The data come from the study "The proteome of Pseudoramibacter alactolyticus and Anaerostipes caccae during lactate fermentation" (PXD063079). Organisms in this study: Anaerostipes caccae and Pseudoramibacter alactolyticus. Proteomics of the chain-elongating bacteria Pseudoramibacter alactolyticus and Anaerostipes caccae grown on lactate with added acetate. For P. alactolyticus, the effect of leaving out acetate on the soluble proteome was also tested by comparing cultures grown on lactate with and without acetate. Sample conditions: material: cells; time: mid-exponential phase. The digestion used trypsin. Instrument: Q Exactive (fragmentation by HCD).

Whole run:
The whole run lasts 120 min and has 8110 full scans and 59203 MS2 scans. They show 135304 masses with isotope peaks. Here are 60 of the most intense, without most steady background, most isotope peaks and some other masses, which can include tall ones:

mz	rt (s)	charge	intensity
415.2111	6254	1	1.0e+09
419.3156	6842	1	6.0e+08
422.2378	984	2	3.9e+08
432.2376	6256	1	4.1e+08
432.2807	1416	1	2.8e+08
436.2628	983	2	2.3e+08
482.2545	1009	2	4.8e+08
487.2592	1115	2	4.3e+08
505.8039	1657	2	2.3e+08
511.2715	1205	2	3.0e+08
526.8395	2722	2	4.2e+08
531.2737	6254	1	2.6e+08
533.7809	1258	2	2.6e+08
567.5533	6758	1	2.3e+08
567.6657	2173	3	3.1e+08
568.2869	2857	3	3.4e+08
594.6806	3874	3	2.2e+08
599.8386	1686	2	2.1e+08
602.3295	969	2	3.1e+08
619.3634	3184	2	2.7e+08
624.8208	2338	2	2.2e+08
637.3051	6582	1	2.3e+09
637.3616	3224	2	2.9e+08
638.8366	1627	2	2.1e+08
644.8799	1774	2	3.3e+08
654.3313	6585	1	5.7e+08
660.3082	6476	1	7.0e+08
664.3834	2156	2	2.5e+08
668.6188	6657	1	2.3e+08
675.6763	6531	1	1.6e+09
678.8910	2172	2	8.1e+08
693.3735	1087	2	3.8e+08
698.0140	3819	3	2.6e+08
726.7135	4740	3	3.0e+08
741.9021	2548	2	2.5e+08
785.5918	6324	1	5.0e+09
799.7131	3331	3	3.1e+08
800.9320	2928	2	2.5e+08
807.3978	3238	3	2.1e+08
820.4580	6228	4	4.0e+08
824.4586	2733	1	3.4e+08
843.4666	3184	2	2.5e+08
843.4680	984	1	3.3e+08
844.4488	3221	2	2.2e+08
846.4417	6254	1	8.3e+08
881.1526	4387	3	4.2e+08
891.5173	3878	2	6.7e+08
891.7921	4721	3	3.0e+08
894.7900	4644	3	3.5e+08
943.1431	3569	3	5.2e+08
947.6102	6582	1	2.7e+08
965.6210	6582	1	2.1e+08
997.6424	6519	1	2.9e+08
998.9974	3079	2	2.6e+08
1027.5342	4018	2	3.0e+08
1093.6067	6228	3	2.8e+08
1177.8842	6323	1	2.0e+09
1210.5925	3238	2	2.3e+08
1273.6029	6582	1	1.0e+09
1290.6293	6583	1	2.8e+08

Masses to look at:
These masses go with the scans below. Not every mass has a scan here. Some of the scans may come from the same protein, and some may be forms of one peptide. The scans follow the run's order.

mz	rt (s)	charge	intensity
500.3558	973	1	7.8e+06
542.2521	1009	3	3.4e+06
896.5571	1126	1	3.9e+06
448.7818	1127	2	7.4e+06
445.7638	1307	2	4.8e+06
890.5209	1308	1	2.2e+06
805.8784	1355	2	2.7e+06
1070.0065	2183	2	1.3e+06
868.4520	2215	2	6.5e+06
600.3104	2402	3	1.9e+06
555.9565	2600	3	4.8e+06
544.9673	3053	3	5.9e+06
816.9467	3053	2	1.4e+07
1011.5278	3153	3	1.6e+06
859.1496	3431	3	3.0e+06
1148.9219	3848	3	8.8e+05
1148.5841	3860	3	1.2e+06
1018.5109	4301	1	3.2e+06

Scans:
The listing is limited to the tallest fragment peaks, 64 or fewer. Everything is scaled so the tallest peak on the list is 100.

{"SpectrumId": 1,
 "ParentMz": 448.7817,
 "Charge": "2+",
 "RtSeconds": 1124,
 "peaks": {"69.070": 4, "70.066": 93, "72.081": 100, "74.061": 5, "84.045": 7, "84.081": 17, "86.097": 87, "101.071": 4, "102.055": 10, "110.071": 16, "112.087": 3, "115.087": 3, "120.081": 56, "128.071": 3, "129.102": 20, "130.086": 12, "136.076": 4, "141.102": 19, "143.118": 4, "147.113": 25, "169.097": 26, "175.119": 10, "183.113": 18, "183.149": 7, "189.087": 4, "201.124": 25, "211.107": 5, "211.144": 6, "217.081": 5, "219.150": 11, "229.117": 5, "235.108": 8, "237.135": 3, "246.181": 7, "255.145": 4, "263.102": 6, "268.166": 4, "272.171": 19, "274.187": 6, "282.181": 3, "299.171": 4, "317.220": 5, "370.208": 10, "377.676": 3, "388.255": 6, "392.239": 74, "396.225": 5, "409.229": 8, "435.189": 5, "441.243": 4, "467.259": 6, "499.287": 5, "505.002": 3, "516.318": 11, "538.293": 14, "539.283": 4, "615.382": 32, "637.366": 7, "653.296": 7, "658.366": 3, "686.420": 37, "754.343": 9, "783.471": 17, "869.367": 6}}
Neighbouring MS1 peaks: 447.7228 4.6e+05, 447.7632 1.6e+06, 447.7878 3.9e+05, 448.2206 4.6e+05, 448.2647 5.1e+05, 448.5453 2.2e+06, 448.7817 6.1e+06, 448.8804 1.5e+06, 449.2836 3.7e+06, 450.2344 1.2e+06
Annotated peaks:
- 70.066: imm. P
- 72.081: imm. V
- 84.045: imm. Q-17
- 84.081: imm. K-17
- 86.097: imm. L/I
- 101.071: imm. Q
- 129.102: y1-18
- 130.086: y1-17
- 141.102: internal-PA-28
- 147.113: y1
- 169.097: internal-PA
- 183.149: a2
- 211.144: b2
- 246.181: y2
- 268.166: internal-PAV
- 282.181: b3
- 299.171: internal-AVQ
- 317.220: y3
- 370.208: internal-AVQA
- 388.255: y4
- 392.239: y8^2
- 396.225: internal-PAVQ
- 467.259: internal-PAVQA
- 499.287: y5-17
- 516.318: y5
- 615.382: y6
- 686.420: y7
- 783.471: y8
What it could be:
  IPAVQAAVK | 0.99

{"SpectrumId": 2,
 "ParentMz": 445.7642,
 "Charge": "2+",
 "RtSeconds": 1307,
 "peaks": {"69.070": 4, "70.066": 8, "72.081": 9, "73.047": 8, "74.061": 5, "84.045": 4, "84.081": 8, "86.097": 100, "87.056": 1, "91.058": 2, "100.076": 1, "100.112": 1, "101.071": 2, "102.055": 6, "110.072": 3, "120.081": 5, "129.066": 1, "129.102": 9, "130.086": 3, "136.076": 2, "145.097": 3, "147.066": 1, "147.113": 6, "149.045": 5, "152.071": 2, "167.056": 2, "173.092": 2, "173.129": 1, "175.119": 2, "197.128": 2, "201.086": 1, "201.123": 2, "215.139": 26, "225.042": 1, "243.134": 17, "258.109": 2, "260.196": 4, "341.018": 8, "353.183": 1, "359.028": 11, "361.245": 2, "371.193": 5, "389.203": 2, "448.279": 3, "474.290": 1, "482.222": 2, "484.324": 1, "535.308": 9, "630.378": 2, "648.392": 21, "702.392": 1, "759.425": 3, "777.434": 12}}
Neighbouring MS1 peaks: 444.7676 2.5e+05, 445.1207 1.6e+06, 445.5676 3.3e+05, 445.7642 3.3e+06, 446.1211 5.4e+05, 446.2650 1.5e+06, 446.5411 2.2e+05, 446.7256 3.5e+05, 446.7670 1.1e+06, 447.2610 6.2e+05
Annotated peaks:
- 74.061: imm. T
- 84.045: imm. E-18
- 84.081: imm. K-17
- 86.097: imm. L/I
- 102.055: imm. E
- 129.102: y1-18
- 130.086: y1-17
- 147.113: y1
- 173.129: internal-LS-28
- 201.123: internal-LS
- 215.139: a2
- 243.134: b2
- 260.196: y2
- 361.245: y3
- 389.203: internal-LSST
- 448.279: y4
- 535.308: y5
- 630.378: y6-18
- 648.392: y6
- 759.425: y7-18
- 777.434: y7
What it could be:
  IELSSTLK | 0.99

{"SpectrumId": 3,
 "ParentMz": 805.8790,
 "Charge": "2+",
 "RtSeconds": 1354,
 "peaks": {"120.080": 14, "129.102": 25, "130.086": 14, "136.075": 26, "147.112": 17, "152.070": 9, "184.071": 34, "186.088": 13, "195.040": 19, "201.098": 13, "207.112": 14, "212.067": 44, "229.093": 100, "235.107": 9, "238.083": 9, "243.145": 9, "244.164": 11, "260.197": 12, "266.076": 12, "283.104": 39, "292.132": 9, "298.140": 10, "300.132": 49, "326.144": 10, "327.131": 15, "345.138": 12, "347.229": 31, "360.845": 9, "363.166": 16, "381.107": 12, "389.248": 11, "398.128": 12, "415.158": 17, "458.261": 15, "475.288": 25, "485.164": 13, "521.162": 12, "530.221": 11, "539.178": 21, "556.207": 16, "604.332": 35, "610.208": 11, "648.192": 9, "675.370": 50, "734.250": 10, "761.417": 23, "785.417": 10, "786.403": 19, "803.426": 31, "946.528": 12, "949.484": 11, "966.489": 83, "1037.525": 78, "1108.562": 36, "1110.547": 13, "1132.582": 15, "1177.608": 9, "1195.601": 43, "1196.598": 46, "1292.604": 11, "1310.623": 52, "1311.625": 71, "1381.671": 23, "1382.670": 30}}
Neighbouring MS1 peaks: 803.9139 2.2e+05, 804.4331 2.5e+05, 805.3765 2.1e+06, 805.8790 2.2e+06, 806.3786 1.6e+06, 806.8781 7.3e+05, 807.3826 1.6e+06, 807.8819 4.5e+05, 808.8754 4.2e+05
Annotated peaks:
- 129.102: y1-18
- 130.086: y1-17
- 136.075: imm. Y
- 147.112: y1
- 186.088: internal-NA
- 201.098: a2
- 207.112: internal-AY-28
- 212.067: b2-17
- 229.093: b2
- 235.107: internal-AY
- 260.197: y2
- 283.104: b3-17
- 300.132: b3
- 327.131: internal-EQS-18
- 345.138: internal-EQS
- 347.229: y3
- 363.166: internal-AYQ
- 398.128: b4-17
- 415.158: b4
- 458.261: y4-17
- 475.288: y4
- 485.164: b5-17
- 604.332: y5
- 675.370: y6
- 785.417: y7-18
- 786.403: y7-17
- 803.426: y7
- 966.489: y8
- 1037.525: y9
- 1108.562: y10
- 1195.601: y11
- 1196.598: y11 13C
- 1292.604: y12-18
- 1310.623: y12
- 1311.625: y12 13C
- 1381.671: y13
- 1382.670: y13 13C
What it could be:
  NNADSAAYQAEQSLK via the M+1 peak | 0.99

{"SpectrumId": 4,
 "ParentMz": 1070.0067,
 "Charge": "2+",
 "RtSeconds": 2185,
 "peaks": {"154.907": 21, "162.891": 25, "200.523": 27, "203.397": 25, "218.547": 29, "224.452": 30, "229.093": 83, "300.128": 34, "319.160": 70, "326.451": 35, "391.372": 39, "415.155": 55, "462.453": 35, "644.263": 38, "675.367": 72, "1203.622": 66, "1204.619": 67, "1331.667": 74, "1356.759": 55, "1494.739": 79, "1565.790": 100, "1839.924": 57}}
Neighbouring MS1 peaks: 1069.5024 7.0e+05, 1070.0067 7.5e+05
Annotated peaks:
- 229.093: b2
- 300.128: b3
- 319.160: y3
- 415.155: b4
- 644.263: b7
- 675.367: y6
- 1203.622: y11
- 1204.619: y11 13C
- 1331.667: y12
- 1494.739: y13
- 1565.790: y14
What it could be:
  NNADSAAYQAEQSLKDIGDK via the M+1 peak | 0.90

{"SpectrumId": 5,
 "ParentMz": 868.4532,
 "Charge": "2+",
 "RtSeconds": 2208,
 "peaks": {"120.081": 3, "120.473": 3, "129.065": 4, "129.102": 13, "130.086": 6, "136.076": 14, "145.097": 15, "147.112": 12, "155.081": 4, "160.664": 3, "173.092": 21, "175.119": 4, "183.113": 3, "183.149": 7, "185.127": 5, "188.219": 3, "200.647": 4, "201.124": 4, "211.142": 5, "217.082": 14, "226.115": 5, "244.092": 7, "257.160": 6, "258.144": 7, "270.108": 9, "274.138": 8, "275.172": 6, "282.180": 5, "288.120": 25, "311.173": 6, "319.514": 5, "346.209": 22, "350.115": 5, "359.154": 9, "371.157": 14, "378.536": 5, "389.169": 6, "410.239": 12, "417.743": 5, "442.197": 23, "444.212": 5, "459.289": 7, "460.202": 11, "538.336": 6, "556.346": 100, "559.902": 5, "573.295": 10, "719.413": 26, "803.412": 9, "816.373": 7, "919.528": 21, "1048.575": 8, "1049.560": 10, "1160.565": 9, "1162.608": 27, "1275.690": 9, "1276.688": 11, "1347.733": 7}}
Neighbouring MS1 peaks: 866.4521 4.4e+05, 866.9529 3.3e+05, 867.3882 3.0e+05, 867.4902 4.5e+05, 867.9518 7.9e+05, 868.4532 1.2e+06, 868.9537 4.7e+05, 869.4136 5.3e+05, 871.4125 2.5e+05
Annotated peaks:
- 129.102: y1-18
- 130.086: y1-17
- 136.076: imm. Y
- 145.097: a2
- 147.112: y1
- 155.081: b2-18
- 173.092: b2
- 183.113: internal-SL-18
- 183.149: internal-PI-28
- 185.127: internal-AL
- 201.124: internal-SL
- 211.142: internal-PI
- 217.082: internal-TD
- 244.092: internal-NE
- 257.160: y2-18
- 258.144: y2-17
- 270.108: internal-ATD-18
- 274.138: b3
- 275.172: y2
- 282.180: internal-PIA
- 288.120: internal-ATD
- 346.209: y3
- 359.154: internal-ATDA
- 371.157: b4-18
- 389.169: b4
- 410.239: internal-PIAQ
- 442.197: b5-18
- 444.212: internal-LNES
- 459.289: y4
- 460.202: b5
- 556.346: y5
- 573.295: b6
- 719.413: y6
- 816.373: b8
- 919.528: y8
- 1048.575: y9
- 1162.608: y10
- 1275.690: y11
- 1276.688: y11 13C
What it could be:
  TATDALNESLYPIAQK via the M+1 peak | 0.99

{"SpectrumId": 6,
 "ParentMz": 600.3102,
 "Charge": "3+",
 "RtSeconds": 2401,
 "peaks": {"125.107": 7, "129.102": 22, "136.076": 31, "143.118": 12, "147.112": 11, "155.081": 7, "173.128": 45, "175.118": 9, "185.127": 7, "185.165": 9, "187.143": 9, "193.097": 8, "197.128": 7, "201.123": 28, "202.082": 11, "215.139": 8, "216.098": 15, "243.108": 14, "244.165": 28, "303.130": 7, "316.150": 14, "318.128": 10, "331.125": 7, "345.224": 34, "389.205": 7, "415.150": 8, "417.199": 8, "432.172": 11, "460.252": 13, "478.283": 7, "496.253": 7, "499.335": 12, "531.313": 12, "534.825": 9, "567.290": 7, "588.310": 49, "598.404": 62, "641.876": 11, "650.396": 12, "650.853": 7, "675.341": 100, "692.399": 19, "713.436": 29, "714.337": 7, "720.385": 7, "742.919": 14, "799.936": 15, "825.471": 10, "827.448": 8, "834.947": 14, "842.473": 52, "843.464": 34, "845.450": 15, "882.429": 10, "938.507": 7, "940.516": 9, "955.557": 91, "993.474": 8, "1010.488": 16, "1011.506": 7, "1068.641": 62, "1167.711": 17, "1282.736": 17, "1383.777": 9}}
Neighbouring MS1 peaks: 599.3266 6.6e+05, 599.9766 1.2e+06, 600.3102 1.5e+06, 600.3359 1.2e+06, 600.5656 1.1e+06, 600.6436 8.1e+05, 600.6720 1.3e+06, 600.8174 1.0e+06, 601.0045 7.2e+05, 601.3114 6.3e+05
Annotated peaks:
- 155.081: b2
- 175.118: y1
- 216.098: internal-SGA
- 316.150: internal-LSD
- 331.125: internal-SDAG
- 345.224: y3
- 460.252: y4
- 496.253: b5
- 567.290: b6
- 588.310: y6
- 675.341: y7
- 827.448: y9-18
- 845.450: y9
- 882.429: b9
- 993.474: b11-17
- 1010.488: b11
What it could be:
  GPVNQALSDAGISGADLGR via the M+1 peak | 0.99

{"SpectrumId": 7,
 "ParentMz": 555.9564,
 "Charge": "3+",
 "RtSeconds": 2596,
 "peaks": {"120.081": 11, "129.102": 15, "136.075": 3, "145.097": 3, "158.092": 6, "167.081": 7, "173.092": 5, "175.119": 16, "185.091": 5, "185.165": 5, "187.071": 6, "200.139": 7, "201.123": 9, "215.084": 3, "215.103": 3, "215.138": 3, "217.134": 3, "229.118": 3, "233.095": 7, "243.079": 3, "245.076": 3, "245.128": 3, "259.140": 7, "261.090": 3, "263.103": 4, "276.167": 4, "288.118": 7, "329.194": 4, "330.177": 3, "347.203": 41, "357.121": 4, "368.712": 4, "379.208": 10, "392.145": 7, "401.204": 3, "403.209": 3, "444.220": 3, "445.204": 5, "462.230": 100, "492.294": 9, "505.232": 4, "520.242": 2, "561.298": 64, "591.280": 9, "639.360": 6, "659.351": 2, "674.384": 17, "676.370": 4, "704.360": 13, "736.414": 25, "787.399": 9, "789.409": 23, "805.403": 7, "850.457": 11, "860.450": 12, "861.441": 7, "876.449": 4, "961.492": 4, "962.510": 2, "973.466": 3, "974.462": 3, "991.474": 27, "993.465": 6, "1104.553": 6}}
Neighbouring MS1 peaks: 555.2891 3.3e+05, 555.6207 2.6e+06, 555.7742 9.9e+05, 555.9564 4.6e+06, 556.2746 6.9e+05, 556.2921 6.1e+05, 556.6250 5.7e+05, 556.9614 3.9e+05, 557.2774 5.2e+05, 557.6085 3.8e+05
Annotated peaks:
- 120.081: imm. F
- 145.097: internal-TA-28
- 158.092: y1-17
- 173.092: internal-TA
- 175.119: y1
- 187.071: internal-AD
- 200.139: b2
- 201.123: internal-DL-28
- 215.103: internal-VD
- 215.138: internal-LT
- 229.118: internal-DL
- 245.076: internal-DE
- 259.140: y2-17
- 263.103: internal-FD
- 276.167: y2
- 288.118: internal-TAD
- 329.194: b3-18
- 330.177: b3-17
- 347.203: b3
- 392.145: internal-FDE
- 401.204: internal-LTAD
- 403.209: b7^2
- 444.220: b4-18
- 445.204: b4-17
- 462.230: b4
- 505.232: internal-FDEL
- 520.242: internal-KFDE
- 561.298: y5
- 591.280: b5
- 674.384: y6
- 676.370: a6
- 704.360: b6
- 787.399: b7-18
- 789.409: y7
- 805.403: b7
- 860.450: y8
- 876.449: b8
- 961.492: y9
- 973.466: b9-18
- 974.462: b9-18 13C
- 991.474: b9
- 1104.553: b10
What it could be:
  AKFDELTADLVDATR via the M+1 peak | 0.95

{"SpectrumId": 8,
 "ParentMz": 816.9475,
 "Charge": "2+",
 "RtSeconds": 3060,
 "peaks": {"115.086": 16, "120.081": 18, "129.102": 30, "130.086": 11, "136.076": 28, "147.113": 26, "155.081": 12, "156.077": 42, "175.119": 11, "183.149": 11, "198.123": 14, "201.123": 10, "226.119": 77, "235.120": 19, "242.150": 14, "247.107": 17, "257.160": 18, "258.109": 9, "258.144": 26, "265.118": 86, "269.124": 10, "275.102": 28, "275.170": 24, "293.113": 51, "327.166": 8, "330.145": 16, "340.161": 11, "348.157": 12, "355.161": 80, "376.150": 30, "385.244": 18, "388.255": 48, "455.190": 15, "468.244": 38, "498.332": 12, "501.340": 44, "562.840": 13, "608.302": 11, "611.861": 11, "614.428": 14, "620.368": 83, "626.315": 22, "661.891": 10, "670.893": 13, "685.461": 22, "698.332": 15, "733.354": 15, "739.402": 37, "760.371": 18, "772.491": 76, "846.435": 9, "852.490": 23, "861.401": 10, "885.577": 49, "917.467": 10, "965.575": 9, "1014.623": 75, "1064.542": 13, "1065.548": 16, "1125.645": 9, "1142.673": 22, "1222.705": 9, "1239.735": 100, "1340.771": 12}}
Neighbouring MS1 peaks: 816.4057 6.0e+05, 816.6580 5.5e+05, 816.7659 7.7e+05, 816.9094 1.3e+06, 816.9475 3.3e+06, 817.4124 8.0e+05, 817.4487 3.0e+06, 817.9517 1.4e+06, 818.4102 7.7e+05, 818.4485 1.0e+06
Annotated peaks:
- 129.102: y1-18
- 130.086: y1-17
- 136.076: imm. Y
- 147.113: y1
- 198.123: internal-PQ-28
- 201.123: internal-IS
- 226.119: internal-PQ
- 242.150: internal-LQ
- 257.160: y2-18
- 258.109: internal-QE
- 258.144: y2-17
- 265.118: a2
- 275.102: b2-18
- 275.170: y2
- 293.113: b2
- 327.166: internal-TPQ
- 355.161: internal-PQE
- 376.150: b3-18
- 385.244: internal-ISAI
- 388.255: y3
- 468.244: internal-PQEI
- 501.340: y4
- 562.840: y10-18^2
- 611.861: y11-17^2
- 614.428: y5
- 620.368: y11^2
- 626.315: internal-PQEISA
- 661.891: y12-18^2
- 670.893: y12^2
- 685.461: y6
- 772.491: y7
- 861.401: b7
- 885.577: y8
- 1014.623: y9
- 1125.645: y10-17
- 1142.673: y10
- 1222.705: y11-17
- 1239.735: y11
- 1340.771: y12
What it could be:
  EYTPQEISAIILQK | 0.99

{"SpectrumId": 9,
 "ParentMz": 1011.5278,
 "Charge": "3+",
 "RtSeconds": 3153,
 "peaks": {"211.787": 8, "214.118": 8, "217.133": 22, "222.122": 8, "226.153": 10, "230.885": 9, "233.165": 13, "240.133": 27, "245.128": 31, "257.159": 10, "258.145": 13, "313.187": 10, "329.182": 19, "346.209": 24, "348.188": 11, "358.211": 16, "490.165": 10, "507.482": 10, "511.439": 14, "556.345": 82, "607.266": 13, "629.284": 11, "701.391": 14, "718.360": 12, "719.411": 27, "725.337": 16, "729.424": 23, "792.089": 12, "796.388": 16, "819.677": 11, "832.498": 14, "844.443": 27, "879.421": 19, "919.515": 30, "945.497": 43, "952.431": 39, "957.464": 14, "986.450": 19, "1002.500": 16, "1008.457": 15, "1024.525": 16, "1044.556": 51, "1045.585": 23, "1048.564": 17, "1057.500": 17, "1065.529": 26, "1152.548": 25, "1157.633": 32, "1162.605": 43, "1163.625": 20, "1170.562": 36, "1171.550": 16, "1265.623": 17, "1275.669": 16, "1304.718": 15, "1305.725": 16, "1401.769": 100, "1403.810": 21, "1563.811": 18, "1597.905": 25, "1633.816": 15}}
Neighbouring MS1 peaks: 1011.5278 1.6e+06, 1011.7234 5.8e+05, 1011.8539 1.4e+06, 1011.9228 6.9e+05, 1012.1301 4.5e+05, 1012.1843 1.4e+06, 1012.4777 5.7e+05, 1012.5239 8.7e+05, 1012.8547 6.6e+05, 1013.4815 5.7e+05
Annotated peaks:
- 240.133: b2-18
- 257.159: y2-18
- 258.145: b2
- 313.187: internal-IAQ
- 329.182: b3
- 346.209: y3
- 556.345: y5
- 629.284: b6
- 719.411: y6
- 832.498: y7
- 879.421: b17^2
- 919.515: y8
- 986.450: b9
- 1048.564: y9
- 1057.500: b10
- 1152.548: b11-18
- 1162.605: y10
- 1170.562: b11
- 1275.669: y11
- 1633.816: y15
What it could be:
  EKAQGDDLEAIKTATDALNESLYPIAQK | 0.90

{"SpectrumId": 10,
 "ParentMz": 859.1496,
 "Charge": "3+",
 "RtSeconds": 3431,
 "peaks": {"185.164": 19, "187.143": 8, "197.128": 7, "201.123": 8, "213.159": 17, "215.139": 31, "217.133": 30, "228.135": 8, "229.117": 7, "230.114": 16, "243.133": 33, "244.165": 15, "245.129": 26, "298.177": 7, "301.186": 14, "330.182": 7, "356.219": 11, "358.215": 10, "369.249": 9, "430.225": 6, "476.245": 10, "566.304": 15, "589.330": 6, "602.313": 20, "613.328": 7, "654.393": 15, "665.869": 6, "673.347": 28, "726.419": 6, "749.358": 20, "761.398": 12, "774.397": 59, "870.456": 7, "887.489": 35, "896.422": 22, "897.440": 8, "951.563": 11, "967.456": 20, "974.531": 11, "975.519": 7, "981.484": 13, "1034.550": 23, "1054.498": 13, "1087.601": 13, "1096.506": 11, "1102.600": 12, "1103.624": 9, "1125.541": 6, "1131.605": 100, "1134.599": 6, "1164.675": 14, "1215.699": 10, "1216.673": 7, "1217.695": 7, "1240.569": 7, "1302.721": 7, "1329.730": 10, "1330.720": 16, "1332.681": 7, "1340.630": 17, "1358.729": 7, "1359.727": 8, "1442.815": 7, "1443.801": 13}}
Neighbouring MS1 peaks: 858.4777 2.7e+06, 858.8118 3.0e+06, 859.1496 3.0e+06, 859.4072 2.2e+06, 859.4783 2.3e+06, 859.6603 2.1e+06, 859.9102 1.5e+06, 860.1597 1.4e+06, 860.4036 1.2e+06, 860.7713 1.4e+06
Annotated peaks:
- 201.123: internal-LS
- 215.139: a2
- 217.133: internal-PF-28
- 228.135: internal-IN
- 243.133: b2
- 244.165: y2
- 245.129: internal-PF
- 301.186: y3
- 356.219: b3
- 358.215: internal-LPF
- 430.225: y4
- 566.304: y11^2
- 602.313: y6
- 613.328: b6-18
- 673.347: y7
- 774.397: y8
- 870.456: y9-17
- 887.489: y9
- 1034.550: y10
- 1102.600: b10
- 1131.605: y11
- 1329.730: b12
- 1358.729: y13
- 1359.727: y13 13C
- 1442.815: b13
What it could be:
  IELSSTLKTEINLPFITATAEGPK via the M+2 peak | 0.90

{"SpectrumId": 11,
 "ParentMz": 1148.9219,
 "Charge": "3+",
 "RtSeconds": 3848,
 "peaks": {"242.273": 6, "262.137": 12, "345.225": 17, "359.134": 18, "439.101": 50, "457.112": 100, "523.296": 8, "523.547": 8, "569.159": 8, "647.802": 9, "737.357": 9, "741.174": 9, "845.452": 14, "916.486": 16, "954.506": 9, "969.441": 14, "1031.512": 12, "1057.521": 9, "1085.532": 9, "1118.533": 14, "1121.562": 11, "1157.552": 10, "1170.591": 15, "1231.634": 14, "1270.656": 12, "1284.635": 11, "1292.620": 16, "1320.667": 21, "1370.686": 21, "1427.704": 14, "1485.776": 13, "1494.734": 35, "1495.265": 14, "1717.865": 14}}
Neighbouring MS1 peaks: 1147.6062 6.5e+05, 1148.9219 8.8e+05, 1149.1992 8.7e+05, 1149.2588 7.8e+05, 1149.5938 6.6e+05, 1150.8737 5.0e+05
Annotated peaks:
- 345.225: y3
- 737.357: b14-17^2
- 845.452: y9
- 916.486: y10
- 1031.512: y11
- 1118.533: y12
- 1170.591: y24^2
- 1231.634: y13
- 1284.635: y26^2
- 1370.686: y28^2
What it could be:
  AKFDELTADLVDATRGPVNQALSDAGISGADLGR via the M+1 peak | 0.85

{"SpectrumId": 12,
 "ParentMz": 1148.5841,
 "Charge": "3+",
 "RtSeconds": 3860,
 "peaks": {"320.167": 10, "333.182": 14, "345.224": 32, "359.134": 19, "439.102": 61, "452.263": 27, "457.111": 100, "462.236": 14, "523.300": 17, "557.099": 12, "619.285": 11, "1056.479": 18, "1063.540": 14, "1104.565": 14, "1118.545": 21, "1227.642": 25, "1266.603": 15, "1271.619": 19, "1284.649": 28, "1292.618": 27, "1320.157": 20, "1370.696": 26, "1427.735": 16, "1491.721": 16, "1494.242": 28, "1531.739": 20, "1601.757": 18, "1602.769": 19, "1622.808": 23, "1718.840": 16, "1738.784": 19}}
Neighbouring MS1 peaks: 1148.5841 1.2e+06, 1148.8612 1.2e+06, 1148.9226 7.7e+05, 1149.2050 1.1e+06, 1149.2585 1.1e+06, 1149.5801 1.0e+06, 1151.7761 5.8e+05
Annotated peaks:
- 345.224: y3
- 462.236: b4
- 1063.540: y22^2
- 1104.565: b10
- 1118.545: y12
- 1284.649: y26^2
- 1320.157: y27^2
- 1370.696: y28^2
- 1622.808: y32^2
What it could be:
  AKFDELTADLVDATRGPVNQALSDAGISGADLGR | 0.90

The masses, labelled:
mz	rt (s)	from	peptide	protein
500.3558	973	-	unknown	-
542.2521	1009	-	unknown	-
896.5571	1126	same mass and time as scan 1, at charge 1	IPAVQAAVK	dnaK
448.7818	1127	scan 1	IPAVQAAVK	dnaK
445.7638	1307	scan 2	IELSSTLK	dnaK
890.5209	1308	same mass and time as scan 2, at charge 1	IELSSTLK	dnaK
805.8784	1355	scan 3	NNADSAAYQAEQSLK via the M+1 peak	dnaK
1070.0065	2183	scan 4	NNADSAAYQAEQSLKDIGDK via the M+1 peak	dnaK
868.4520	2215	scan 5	TATDALNESLYPIAQK via the M+1 peak	dnaK
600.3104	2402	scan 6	GPVNQALSDAGISGADLGR via the M+1 peak	dnaK
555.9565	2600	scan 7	AKFDELTADLVDATR via the M+1 peak	dnaK
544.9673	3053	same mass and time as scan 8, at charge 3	EYTPQEISAIILQK	dnaK
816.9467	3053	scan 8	EYTPQEISAIILQK	dnaK
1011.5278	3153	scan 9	EKAQGDDLEAIKTATDALNESLYPIAQK	dnaK
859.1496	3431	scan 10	IELSSTLKTEINLPFITATAEGPK via the M+2 peak	dnaK
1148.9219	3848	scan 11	AKFDELTADLVDATRGPVNQALSDAGISGADLGR via the M+1 peak	dnaK
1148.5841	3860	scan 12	AKFDELTADLVDATRGPVNQALSDAGISGADLGR	dnaK
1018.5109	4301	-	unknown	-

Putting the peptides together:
- Scans 1, 2, 3, 4, 5, 6, 7, 8, 9, 10, 11 and 12: 11 peptides of Chaperone protein DnaK (dnaK, E6MK02). These scans cover residues 86-99, 243-266, 275-308, 318-326, 509-528 and 546-573 of its 615 residues.